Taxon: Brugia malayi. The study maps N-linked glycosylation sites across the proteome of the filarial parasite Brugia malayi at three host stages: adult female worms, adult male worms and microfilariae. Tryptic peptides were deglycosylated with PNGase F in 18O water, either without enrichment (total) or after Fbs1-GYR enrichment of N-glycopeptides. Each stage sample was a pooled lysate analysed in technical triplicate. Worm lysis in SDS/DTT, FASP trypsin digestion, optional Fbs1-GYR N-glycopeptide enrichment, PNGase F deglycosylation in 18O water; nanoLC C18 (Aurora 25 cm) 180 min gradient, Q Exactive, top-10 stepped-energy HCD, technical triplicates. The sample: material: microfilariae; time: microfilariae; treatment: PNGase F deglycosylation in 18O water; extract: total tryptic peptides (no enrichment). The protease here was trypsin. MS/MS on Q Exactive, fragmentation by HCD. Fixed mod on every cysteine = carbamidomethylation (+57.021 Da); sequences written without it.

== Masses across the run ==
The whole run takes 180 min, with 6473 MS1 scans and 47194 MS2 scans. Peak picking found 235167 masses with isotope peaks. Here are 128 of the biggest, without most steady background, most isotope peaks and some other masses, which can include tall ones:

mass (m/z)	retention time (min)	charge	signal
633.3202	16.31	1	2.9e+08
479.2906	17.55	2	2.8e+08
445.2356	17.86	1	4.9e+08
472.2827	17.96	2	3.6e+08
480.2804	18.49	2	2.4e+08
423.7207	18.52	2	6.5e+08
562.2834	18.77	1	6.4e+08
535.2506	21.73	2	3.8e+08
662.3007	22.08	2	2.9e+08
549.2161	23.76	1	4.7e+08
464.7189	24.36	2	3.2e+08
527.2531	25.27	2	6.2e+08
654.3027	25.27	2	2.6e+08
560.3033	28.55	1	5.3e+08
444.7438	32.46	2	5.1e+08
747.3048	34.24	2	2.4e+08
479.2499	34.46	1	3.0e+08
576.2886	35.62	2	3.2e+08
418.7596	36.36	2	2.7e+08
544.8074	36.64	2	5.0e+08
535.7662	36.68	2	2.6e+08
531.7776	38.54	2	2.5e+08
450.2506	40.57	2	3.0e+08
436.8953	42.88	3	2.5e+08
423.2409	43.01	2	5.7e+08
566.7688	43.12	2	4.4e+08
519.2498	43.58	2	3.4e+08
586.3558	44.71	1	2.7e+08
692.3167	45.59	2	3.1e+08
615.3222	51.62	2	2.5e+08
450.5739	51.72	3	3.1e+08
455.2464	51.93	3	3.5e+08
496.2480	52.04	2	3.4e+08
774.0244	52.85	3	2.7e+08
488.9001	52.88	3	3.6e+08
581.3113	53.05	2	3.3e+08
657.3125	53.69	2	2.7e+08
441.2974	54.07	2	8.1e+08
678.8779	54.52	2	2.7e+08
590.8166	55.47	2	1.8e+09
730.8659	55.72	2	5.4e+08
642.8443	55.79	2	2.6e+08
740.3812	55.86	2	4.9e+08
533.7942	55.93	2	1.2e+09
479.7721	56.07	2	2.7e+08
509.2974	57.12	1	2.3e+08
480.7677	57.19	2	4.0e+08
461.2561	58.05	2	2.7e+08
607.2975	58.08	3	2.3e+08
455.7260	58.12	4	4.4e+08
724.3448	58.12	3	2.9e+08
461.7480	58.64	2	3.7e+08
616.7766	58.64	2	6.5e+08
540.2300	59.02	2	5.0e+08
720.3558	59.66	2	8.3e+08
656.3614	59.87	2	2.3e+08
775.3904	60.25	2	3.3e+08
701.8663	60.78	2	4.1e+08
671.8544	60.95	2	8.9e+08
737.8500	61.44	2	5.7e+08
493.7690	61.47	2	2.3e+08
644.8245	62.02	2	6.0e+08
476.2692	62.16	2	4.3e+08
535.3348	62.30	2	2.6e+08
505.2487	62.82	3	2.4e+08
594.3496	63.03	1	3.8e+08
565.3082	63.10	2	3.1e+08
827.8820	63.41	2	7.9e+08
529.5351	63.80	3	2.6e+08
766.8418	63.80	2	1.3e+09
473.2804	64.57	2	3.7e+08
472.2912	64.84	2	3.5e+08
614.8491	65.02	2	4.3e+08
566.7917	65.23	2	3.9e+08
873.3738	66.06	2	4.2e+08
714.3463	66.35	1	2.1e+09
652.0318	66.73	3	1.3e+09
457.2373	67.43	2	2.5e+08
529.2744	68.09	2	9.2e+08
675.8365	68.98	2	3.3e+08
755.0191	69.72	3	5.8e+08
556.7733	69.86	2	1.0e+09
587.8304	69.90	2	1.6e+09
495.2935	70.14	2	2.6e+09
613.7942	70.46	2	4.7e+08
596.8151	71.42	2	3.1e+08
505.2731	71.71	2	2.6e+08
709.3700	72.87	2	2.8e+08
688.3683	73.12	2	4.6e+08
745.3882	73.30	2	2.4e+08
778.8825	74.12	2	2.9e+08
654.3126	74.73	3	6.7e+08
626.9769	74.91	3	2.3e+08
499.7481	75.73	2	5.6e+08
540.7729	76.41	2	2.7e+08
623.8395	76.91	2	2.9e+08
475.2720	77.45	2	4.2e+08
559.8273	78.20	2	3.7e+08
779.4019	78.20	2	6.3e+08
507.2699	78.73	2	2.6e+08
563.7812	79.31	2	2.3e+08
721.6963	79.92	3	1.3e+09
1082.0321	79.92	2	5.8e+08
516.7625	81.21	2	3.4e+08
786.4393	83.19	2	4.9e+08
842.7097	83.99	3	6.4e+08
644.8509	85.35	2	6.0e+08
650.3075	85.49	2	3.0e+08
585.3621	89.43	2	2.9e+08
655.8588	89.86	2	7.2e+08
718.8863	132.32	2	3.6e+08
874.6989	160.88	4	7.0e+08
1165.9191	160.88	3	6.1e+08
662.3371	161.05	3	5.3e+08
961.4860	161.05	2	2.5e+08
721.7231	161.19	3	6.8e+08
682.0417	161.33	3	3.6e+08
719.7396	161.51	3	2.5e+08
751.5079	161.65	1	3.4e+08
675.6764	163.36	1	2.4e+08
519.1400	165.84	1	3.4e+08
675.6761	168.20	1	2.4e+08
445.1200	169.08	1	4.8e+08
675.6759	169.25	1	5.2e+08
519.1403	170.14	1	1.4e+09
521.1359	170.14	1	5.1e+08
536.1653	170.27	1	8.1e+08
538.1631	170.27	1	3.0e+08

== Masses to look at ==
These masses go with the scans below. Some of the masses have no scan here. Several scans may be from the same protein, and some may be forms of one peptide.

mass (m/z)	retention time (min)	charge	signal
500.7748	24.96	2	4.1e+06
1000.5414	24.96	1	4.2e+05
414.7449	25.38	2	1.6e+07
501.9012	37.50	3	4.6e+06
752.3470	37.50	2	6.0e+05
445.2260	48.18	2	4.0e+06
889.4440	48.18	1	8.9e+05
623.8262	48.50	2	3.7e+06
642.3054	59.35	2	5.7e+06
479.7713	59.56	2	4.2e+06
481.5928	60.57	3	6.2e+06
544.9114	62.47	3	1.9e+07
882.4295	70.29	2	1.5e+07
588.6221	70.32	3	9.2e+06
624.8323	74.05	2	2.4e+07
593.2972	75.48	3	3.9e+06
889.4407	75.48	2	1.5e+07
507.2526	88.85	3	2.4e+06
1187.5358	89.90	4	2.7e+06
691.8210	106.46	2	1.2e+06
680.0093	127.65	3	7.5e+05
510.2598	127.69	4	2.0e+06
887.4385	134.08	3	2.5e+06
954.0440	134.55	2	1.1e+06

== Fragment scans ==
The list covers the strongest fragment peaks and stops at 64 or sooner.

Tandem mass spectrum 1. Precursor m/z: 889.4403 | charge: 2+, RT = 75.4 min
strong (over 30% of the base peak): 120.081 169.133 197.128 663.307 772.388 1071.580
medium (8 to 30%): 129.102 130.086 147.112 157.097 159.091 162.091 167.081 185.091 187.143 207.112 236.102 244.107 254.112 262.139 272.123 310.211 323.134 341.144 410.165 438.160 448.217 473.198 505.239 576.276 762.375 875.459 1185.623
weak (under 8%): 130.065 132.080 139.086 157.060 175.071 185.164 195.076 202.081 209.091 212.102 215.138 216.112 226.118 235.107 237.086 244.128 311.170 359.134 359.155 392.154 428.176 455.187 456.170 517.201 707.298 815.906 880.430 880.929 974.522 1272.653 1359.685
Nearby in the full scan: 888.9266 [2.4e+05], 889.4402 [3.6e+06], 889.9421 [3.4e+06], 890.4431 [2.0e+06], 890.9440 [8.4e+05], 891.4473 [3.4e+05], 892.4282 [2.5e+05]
Call: FSPSSSNPVIVSAGWDK, confident, 99%
Protein: Small ribosomal subunit protein RACK1 (bma-rack-1, A0A0K0IYK9)
Fragment annotation: immonium F at 120.08, y1-H2O at 129.10, y1-NH3 at 130.09, y1 at 147.11, int(SS-H2O) at 157.06, int(SP-CO) at 157.10, immonium W at 159.09, int(SP-H2O) at 167.08, int(PV-CO) at 169.13, int(SS) at 175.07, int(SP) at 185.09, int(PV) at 197.13, int(SN) at 202.08, a2 at 207.11, int(NP) at 212.10, int(GW-CO) at 216.11, b2 at 235.11, int(GW) at 244.11, y2-H2O at 244.13, int(SPS-H2O) at 254.11, y2 at 262.14, int(SPS) at 272.12, int(PVI) at 310.21, int(NPV) at 311.17, int(GWD) at 359.13, int(SPSS) at 359.16, y3 at 448.22, int(PSSSN) at 473.20, y4 at 505.24, y5 at 576.28, y6 at 663.31, b7 at 707.30, y7 at 762.38, y15(2+) at 772.39, y16(2+) at 815.91, y8 at 875.46, prec-H2O(2+) at 880.43, prec-NH3(2+) at 880.93, y9 at 974.52, y10 at 1071.58, y11 at 1185.62, y12 at 1272.65, y13 at 1359.69

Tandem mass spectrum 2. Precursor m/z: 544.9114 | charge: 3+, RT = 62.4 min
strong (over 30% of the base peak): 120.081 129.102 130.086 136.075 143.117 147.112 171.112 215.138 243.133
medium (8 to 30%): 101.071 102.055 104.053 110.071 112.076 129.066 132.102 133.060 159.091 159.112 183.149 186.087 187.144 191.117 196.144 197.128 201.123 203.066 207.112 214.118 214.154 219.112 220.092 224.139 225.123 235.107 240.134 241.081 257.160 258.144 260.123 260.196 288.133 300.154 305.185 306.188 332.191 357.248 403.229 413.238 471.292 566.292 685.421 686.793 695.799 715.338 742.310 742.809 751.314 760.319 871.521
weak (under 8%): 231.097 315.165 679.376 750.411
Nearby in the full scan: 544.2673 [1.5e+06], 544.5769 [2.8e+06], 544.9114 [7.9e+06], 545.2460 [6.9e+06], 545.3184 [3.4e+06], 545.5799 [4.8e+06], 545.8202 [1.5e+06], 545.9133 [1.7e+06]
Call: not identified

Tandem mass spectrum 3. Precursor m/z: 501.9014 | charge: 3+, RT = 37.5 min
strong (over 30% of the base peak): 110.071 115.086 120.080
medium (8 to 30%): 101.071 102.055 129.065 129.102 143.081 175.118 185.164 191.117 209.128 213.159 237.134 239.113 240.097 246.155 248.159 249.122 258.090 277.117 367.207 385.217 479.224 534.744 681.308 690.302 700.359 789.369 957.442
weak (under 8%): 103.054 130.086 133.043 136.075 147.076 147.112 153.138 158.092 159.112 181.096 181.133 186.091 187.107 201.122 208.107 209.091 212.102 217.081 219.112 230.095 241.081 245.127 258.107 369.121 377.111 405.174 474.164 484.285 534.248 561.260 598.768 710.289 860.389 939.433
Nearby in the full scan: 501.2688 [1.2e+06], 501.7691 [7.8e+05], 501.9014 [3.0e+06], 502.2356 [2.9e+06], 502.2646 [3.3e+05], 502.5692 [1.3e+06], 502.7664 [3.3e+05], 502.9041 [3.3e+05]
Call: AAFEQPCSEVHTK, confident, 99%
Protein: Inositol-1-monophosphatase (Bm3350, A0A1I9G5X7)
Fragment annotation: immonium Q at 101.07, immonium E at 102.06, immonium H at 110.07, a2 at 115.09, immonium F at 120.08, y1-H2O at 129.10, y1-NH3 at 130.09, immonium C(cam) at 133.04, b2 at 143.08, y1 at 147.11, int(AF-CO) at 191.12, int(SE) at 217.08, int(AF) at 219.11, int(PC-CO) at 230.10, int(VH) at 237.13, int(HT) at 239.11, int(EQ-H2O) at 240.10, y2 at 248.16, int(FE-CO) at 249.12, int(PC) at 258.09, int(EQ) at 258.11, int(FE) at 277.12, y3-H2O at 367.21, int(CSE) at 377.11, y3 at 385.22, int(FEQ) at 405.17, int(PCSE) at 474.16, y8(2+) at 479.22, y4 at 484.29, y9-H2O(2+) at 534.25, y9-NH3(2+) at 534.74, y10-H2O(2+) at 598.77, y11(2+) at 681.31, y6 at 700.36, int(PCSEVH) at 710.29, y7 at 860.39, y8-H2O at 939.43, y8 at 957.44

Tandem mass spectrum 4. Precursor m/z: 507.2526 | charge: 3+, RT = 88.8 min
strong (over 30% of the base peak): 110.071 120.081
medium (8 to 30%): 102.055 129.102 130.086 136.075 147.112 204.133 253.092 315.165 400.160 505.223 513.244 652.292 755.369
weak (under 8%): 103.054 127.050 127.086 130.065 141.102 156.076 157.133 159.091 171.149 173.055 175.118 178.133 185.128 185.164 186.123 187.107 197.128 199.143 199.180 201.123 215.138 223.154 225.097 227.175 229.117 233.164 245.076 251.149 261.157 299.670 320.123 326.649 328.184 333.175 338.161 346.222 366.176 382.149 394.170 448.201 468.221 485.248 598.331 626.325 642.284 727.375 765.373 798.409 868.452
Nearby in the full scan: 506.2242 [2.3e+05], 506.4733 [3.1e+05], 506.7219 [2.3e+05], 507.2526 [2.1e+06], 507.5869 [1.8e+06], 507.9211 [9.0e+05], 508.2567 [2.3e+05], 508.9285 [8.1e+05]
Call: FDHLLELFGDEGK, confident, 99%
Protein: BMA-EGL-21 (Bma-egl-21, A0A4E9EV63)
Fragment annotation: immonium E at 102.06, immonium H at 110.07, immonium F at 120.08, y1-H2O at 129.10, y1-NH3 at 130.09, y1 at 147.11, int(GD) at 173.06, y2-H2O at 186.12, y2-NH3 at 187.11, int(LL-CO) at 199.18, y2 at 204.13, int(HL-CO) at 223.15, int(DH-CO) at 225.10, int(LL) at 227.18, int(LF-CO) at 233.16, int(DE) at 245.08, int(HL) at 251.15, int(DH) at 253.09, int(LF) at 261.16, y3-H2O at 315.17, int(FGD) at 320.12, y6(2+) at 326.65, y3 at 333.18, int(DHL) at 366.18, b3-H2O at 382.15, b3 at 400.16, y4 at 448.20, a4 at 485.25, y5 at 505.22, b4 at 513.24, a5 at 598.33, b5 at 626.33, y6 at 652.29, a6 at 727.38, b6 at 755.37, y7 at 765.37, b7 at 868.45

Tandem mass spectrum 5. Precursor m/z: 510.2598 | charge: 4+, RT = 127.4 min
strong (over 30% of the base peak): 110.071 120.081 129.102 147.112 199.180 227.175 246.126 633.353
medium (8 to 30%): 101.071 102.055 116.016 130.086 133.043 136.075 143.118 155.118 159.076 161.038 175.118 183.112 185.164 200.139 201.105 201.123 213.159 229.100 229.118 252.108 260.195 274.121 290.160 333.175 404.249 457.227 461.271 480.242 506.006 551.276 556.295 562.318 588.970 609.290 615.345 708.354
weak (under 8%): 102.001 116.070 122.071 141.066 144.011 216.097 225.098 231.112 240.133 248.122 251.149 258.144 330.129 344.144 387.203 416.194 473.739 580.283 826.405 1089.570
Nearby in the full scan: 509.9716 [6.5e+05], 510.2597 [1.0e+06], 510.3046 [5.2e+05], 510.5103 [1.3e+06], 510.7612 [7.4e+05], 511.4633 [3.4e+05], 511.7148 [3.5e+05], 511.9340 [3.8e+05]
Call: CLLGQSHGIHNLVEFGEK, fairly confident, 90%
Protein: Inositol-1-monophosphatase (Bm3350, A0A1I9G5X7)
Fragment annotation: immonium Q at 101.07, immonium E at 102.06, immonium H at 110.07, immonium F at 120.08, y1-H2O at 129.10, y1-NH3 at 130.09, a1 at 133.04, y1 at 147.11, int(LV-CO) at 185.16, int(LL-CO) at 199.18, int(VE-CO) at 201.12, int(LV) at 213.16, int(QS) at 216.10, int(SH) at 225.10, int(LL) at 227.18, int(VE) at 229.12, a2 at 246.13, int(IH) at 251.15, int(HN) at 252.11, y2-H2O at 258.14, b2 at 274.12, y3 at 333.18, b3 at 387.20, y4 at 480.24, prec-NH3(4+) at 506.01, y15(3+) at 551.28, y16(3+) at 588.97, y5 at 609.29, y6 at 708.35, y15(2+) at 826.41

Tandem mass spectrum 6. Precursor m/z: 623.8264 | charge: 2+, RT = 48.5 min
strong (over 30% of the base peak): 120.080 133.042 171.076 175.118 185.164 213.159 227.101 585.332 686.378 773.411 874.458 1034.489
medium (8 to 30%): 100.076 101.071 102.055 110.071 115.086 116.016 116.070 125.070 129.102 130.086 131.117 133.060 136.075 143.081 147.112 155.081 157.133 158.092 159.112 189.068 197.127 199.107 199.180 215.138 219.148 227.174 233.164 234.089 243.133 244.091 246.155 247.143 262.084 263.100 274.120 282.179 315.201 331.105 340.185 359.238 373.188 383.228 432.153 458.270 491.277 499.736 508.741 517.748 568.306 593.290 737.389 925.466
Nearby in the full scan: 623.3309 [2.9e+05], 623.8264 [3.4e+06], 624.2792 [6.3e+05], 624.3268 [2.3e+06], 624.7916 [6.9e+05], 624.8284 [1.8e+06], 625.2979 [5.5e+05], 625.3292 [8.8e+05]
Call: VLCTSTPELAR, confident, 99%
Protein: Inositol-1-monophosphatase (Bm3350, A0A1I9G5X7)
Fragment annotation: immonium E at 102.06, immonium C(cam) at 133.04, y1-NH3 at 158.09, y1 at 175.12, a2 at 185.16, int(TP) at 199.11, b2 at 213.16, int(EL-CO) at 215.14, int(PE) at 227.10, int(CT-CO) at 234.09, int(EL) at 243.13, y2 at 246.16, int(CT) at 262.08, int(LC) at 274.12, int(PEL) at 340.19, y3 at 359.24, b3 at 373.19, y9-H2O(2+) at 508.74, y9(2+) at 517.75, y5-NH3 at 568.31, y5 at 585.33, y6 at 686.38, y7 at 773.41, y8 at 874.46, y9 at 1034.49

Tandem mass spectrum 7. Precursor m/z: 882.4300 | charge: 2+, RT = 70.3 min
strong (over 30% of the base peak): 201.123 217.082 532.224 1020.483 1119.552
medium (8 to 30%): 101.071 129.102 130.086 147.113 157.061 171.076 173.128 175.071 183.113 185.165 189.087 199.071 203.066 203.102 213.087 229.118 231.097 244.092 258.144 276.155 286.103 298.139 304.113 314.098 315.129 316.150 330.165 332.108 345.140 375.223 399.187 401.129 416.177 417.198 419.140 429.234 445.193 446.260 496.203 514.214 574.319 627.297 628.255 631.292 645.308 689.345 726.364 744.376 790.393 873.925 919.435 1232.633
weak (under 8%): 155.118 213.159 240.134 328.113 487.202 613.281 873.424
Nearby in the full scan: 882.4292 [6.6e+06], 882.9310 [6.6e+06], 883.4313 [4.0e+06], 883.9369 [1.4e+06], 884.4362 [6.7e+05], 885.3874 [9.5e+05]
Call: LSDTDLVTETDQAVEK, confident, 99%
Protein: Inositol-1-monophosphatase (Bm3350, A0A1I9G5X7)
Fragment annotation: immonium Q at 101.07, y1-H2O at 129.10, y1-NH3 at 130.09, y1 at 147.11, a2 at 173.13, int(SD-CO) at 175.07, b2-H2O at 183.11, int(LV-CO) at 185.17, int(DT-CO) at 189.09, int(DT-H2O) at 199.07, b2 at 201.12, int(SD) at 203.07, int(TE-CO) at 203.10, int(TE-H2O) at 213.09, int(LV) at 213.16, int(DT) at 217.08, int(DL) at 229.12, int(TE) at 231.10, int(DQ) at 244.09, y2-H2O at 258.14, y2 at 276.16, int(SDT-H2O) at 286.10, b3-H2O at 298.14, int(SDT) at 304.11, int(DTD-H2O) at 314.10, int(DQA) at 315.13, b3 at 316.15, int(TDL) at 330.17, int(DTD) at 332.11, int(TDQ) at 345.14, y3 at 375.22, b4-H2O at 399.19, int(TDQA) at 416.18, b4 at 417.20, int(SDTD) at 419.14, y4-NH3 at 429.23, int(DTDL) at 445.19, y4 at 446.26, b5-H2O at 514.21, b5 at 532.22, y5 at 574.32, b6-H2O at 627.30, b6 at 645.31, y6 at 689.35, b7-H2O at 726.36, b7 at 744.38, y7 at 790.39, prec-H2O(2+) at 873.42, prec-H2O(2+) 13C at 873.93, y8 at 919.44, y9 at 1020.48, y10 at 1119.55, y11 at 1232.63

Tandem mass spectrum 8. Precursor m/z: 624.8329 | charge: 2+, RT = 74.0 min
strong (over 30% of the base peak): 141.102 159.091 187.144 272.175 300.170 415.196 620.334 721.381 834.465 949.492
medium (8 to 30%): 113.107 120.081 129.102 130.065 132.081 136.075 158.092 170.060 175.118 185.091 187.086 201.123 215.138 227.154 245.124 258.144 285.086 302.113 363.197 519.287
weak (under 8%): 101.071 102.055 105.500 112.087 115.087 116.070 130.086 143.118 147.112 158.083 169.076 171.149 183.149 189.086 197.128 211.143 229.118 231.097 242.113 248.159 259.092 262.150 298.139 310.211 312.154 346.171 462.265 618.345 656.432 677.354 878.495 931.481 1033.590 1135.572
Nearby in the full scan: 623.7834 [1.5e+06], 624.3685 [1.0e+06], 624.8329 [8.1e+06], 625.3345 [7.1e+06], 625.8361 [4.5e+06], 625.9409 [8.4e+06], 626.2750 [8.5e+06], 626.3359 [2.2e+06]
Call: LWDLTTGVTSR, confident, 99%
Protein: Small ribosomal subunit protein RACK1 (bma-rack-1, A0A0K0IYK9)
Fragment annotation: immonium R-NH3 at 112.09, y1-NH3 at 158.09, immonium W at 159.09, y1 at 175.12, int(LT-CO) at 187.14, int(TS) at 189.09, int(LT-H2O) at 197.13, int(VT) at 201.12, int(LT) at 215.14, int(DL) at 229.12, y2-NH3 at 245.12, int(TGV) at 258.14, y2 at 262.15, a2 at 272.18, b2 at 300.17, int(WD) at 302.11, y3-NH3 at 346.17, y3 at 363.20, b3 at 415.20, y4 at 462.27, y5 at 519.29, y6 at 620.33, y7 at 721.38, y8 at 834.47, y9-H2O at 931.48, y9 at 949.49, y10 at 1135.57

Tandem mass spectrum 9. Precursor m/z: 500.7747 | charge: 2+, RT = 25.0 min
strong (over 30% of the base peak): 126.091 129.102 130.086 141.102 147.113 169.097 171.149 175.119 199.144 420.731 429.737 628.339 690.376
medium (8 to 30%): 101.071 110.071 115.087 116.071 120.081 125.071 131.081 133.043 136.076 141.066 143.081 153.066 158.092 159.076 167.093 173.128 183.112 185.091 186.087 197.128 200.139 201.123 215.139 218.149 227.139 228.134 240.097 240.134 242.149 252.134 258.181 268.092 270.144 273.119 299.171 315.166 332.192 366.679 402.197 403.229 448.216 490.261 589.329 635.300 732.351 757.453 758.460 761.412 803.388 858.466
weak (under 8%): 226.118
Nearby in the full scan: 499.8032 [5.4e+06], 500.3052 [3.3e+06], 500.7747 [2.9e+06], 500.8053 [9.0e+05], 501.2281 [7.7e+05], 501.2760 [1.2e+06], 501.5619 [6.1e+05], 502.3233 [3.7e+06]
Call: AAPATVSANAK, confident, 99%
Protein: SRP40, C-terminal domain containing protein (Bma-dao-5, A0A4E9FHS5)
Fragment annotation: a2 at 115.09, b2-H2O at 125.07, y1-H2O at 129.10, y1-NH3 at 130.09, b2 at 143.08, y1 at 147.11, y2-H2O at 200.14, y2-NH3 at 201.12, y2 at 218.15, b3 at 240.13, int(PAT-H2O) at 252.13, int(PAT) at 270.14, int(SAN) at 273.12, y3-NH3 at 315.17, y3 at 332.19, y4 at 403.23, y9-H2O(2+) at 420.73, y9(2+) at 429.74, y5 at 490.26, y6 at 589.33, y7 at 690.38, y8 at 761.41, y9 at 858.47

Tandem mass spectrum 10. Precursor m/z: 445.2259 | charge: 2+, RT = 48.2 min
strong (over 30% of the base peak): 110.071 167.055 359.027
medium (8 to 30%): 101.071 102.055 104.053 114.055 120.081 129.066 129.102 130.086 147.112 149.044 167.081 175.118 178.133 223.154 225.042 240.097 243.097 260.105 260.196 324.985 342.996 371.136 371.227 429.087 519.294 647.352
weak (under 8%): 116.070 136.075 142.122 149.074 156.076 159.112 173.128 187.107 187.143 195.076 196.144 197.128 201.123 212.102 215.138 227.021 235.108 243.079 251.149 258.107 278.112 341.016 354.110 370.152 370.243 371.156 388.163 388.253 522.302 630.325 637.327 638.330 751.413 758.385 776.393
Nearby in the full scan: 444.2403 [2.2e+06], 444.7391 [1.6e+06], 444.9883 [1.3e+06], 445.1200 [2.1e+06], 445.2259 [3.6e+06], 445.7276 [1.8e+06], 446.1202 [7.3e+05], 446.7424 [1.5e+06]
Call: (+42.01)-AEQMQLK, confident, 99%
Protein: Small ribosomal subunit protein RACK1 (bma-rack-1, A0A0K0IYK9)
Fragment annotation: immonium Q at 101.07, immonium E at 102.06, immonium M at 104.05, b1 at 114.06, y1-H2O at 129.10, y1-NH3 at 130.09, y1 at 147.11, b2 at 243.10, y2 at 260.20, y3-H2O at 370.24, b3 at 371.16, y3-NH3 at 371.23, int(QMQ) at 388.16, y3 at 388.25, y4 at 519.29, y5-NH3 at 630.33, y5 at 647.35, y6-H2O at 758.39, y6 at 776.39

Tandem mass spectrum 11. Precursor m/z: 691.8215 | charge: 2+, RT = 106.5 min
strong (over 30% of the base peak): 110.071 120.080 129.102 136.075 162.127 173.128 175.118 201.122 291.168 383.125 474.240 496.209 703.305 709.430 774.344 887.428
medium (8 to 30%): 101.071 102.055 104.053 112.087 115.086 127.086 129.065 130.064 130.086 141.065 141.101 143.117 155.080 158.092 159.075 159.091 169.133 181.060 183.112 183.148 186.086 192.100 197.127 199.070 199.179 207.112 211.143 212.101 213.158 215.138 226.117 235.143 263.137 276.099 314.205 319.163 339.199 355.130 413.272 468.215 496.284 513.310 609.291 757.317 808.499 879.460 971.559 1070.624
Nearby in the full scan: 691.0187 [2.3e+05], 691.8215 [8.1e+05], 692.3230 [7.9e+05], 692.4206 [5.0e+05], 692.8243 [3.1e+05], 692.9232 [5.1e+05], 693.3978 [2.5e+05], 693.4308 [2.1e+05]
Call: not identified

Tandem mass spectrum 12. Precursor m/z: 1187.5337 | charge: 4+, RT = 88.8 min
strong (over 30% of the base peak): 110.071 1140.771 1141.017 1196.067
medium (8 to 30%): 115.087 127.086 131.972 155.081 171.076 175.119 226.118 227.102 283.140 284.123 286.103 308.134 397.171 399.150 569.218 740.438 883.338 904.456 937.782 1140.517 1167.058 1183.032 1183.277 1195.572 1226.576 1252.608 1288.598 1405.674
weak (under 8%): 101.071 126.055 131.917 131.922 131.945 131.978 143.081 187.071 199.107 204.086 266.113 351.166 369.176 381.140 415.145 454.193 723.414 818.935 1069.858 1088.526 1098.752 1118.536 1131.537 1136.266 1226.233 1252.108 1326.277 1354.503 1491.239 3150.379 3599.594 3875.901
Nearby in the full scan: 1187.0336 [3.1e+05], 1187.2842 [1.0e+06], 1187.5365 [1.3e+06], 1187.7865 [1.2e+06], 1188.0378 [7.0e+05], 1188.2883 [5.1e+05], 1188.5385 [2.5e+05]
Call: unidentified

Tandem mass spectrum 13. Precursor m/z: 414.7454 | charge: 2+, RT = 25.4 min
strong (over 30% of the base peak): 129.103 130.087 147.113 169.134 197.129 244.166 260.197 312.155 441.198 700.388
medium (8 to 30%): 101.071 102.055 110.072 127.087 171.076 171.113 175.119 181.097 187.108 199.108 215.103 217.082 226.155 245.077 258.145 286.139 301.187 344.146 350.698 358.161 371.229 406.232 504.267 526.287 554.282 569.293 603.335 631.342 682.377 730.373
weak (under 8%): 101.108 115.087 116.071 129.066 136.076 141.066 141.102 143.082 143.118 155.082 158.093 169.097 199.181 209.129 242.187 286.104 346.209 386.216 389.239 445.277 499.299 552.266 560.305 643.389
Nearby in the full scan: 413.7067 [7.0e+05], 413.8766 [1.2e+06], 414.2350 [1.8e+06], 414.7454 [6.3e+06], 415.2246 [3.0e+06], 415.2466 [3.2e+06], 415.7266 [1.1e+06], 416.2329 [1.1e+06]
Call: KPVDELK, confident, 99%
Protein: Small ribosomal subunit protein RACK1 (bma-rack-1, A0A0K0IYK9)
Fragment annotation: a1 at 101.11, immonium E at 102.06, y1-H2O at 129.10, y1-NH3 at 130.09, y1 at 147.11, b2-NH3 at 209.13, b2 at 226.16, y2-H2O at 242.19, y2 at 260.20, int(PVD) at 312.16, int(VDE) at 344.15, y6(2+) at 350.70, int(DEL) at 358.16, y3-H2O at 371.23, y3 at 389.24, prec-NH3(2+) at 406.23, int(PVDE) at 441.20, y4 at 504.27, b5-NH3 at 552.27, int(PVDEL) at 554.28, b5 at 569.29, y5 at 603.34, b6 at 682.38, y6 at 700.39

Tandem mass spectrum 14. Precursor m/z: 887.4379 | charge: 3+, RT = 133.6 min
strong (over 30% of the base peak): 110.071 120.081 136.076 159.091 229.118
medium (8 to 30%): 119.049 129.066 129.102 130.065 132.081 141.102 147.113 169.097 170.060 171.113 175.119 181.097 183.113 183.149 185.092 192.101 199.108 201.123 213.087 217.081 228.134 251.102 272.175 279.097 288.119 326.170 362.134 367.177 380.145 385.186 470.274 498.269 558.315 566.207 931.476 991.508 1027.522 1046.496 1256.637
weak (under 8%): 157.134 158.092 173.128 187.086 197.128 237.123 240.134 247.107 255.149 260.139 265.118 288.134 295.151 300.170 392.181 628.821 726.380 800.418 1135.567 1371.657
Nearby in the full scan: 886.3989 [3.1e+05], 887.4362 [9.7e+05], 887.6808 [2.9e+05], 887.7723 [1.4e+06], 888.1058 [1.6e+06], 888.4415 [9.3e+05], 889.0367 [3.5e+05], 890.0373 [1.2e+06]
Call: IDYTDAPTWIIDPIDGTTNFVHR, fairly confident, 90%
Protein: Inositol-1-monophosphatase (Bm3350, A0A1I9G5X7)
Fragment annotation: immonium H at 110.07, immonium F at 120.08, immonium Y at 136.08, int(AP-CO) at 141.10, y1-NH3 at 158.09, immonium W at 159.09, int(AP) at 169.10, int(PT-CO) at 171.11, y1 at 175.12, int(PT-H2O) at 181.10, int(DP-CO) at 185.09, int(PT) at 199.11, a2 at 201.12, int(DP) at 213.09, int(TD) at 217.08, b2 at 229.12, int(YT-CO) at 237.12, int(YT-H2O) at 247.11, int(DY-CO) at 251.10, int(TW-CO) at 260.14, int(YT) at 265.12, int(WI-CO) at 272.18, int(DY) at 279.10, int(TDA) at 288.12, int(TW) at 288.13, y2-NH3 at 295.15, int(WI) at 300.17, int(IDP) at 326.17, int(DYT-H2O) at 362.13, int(PTW-H2O) at 367.18, int(DYT) at 380.15, int(PTW) at 385.19, b3 at 392.18, int(PTWI) at 498.27, y4 at 558.32, y11(2+) at 628.82, int(PTWIID) at 726.38, y8 at 931.48, y17(2+) at 991.51, y9 at 1046.50, y11 at 1256.64, y12 at 1371.66

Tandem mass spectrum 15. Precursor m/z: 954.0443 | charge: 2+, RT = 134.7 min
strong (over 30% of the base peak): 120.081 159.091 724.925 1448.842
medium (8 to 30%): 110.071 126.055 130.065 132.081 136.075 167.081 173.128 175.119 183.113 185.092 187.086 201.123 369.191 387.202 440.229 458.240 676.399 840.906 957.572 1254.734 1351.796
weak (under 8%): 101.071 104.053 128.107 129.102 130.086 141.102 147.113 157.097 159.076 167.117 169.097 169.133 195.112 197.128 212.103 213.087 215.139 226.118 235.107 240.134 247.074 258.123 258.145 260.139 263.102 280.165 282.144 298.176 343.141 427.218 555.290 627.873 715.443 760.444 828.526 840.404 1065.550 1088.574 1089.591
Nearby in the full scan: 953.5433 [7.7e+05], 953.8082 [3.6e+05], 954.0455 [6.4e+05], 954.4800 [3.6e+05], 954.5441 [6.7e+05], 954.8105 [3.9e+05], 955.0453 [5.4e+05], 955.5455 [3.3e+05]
Call: no confident match

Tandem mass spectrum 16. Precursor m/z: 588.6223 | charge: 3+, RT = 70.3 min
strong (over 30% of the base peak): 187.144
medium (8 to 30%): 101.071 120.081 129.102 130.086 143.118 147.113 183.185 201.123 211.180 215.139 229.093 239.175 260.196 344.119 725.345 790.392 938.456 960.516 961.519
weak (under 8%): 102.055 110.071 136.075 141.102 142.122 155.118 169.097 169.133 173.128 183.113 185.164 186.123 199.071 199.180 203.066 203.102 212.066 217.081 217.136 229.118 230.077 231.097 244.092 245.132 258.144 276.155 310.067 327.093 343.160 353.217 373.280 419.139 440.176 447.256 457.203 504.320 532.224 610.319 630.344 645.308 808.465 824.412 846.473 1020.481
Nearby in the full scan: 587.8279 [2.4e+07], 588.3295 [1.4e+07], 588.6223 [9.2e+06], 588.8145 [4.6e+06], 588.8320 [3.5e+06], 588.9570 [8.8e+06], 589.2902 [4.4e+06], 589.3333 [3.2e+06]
The same neutral mass as scan 7, in a different charge state and at about the same time. Shared peaks include scan 7's b2, b5, b6, y1, y2, y7 and y9.
Call: LSDTDLVTETDQAVEK, fairly confident, 90%
Protein: Inositol-1-monophosphatase (Bm3350, A0A1I9G5X7)
Fragment annotation: immonium Q at 101.07, immonium E at 102.06, y1-H2O at 129.10, y1-NH3 at 130.09, y1 at 147.11, a2 at 173.13, b2-H2O at 183.11, b2 at 201.12, y2-H2O at 258.14, y2 at 276.16, b5 at 532.22, b6 at 645.31, y7 at 790.39, y9 at 1020.48
Apparently also in the isolation window: TLNNDIMLIK/2 at m/z 587.83, with b2 at 215.14, y2 at 260.20, y3 at 373.28, y4 at 504.32, y7 at 846.47, y8 at 960.52

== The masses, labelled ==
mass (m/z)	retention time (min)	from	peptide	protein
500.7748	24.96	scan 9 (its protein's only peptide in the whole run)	AAPATVSANAK	Bma-dao-5 (rests on one peptide)
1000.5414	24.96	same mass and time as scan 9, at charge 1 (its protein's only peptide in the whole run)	AAPATVSANAK	Bma-dao-5 (rests on one peptide)
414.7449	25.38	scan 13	KPVDELK	bma-rack-1
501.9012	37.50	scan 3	AAFEQPCSEVHTK	Inositol-1-monophosphatase (A0A1I9G5X7)
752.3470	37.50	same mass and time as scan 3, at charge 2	AAFEQPCSEVHTK	Inositol-1-monophosphatase (A0A1I9G5X7)
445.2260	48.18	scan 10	(+42.01)-AEQMQLK	bma-rack-1
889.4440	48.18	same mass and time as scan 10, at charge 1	(+42.01)-AEQMQLK	bma-rack-1
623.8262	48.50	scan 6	VLCTSTPELAR	Inositol-1-monophosphatase (A0A1I9G5X7)
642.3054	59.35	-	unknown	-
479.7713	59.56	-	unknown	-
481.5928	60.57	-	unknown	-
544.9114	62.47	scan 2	unknown	-
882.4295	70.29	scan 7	LSDTDLVTETDQAVEK	Inositol-1-monophosphatase (A0A1I9G5X7)
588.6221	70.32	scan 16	LSDTDLVTETDQAVEK	Inositol-1-monophosphatase (A0A1I9G5X7)
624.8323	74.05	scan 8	LWDLTTGVTSR	bma-rack-1
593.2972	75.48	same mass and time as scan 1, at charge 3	FSPSSSNPVIVSAGWDK	bma-rack-1
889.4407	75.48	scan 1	FSPSSSNPVIVSAGWDK	bma-rack-1
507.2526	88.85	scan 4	FDHLLELFGDEGK	Bma-egl-21
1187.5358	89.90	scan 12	unknown	-
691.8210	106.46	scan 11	unknown	-
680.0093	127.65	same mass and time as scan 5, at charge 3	CLLGQSHGIHNLVEFGEK	Inositol-1-monophosphatase (A0A1I9G5X7)
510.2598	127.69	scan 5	CLLGQSHGIHNLVEFGEK	Inositol-1-monophosphatase (A0A1I9G5X7)
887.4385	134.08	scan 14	IDYTDAPTWIIDPIDGTTNFVHR	Inositol-1-monophosphatase (A0A1I9G5X7)
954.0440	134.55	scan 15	unknown	-

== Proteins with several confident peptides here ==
- Scans 1, 8, 10 and 13: 4 peptides of Small ribosomal subunit protein RACK1 (bma-rack-1, A0A0K0IYK9). These scans cover residues 2-8, 96-106, 163-179 and 272-278 of its 325 residues.
- Scans 3, 5, 6, 7, 14 and 16: 5 peptides of Inositol-1-monophosphatase (Bm3350, A0A1I9G5X7). These scans cover residues 65-93, 120-142, 198-215 and 295-305 of its 320 residues.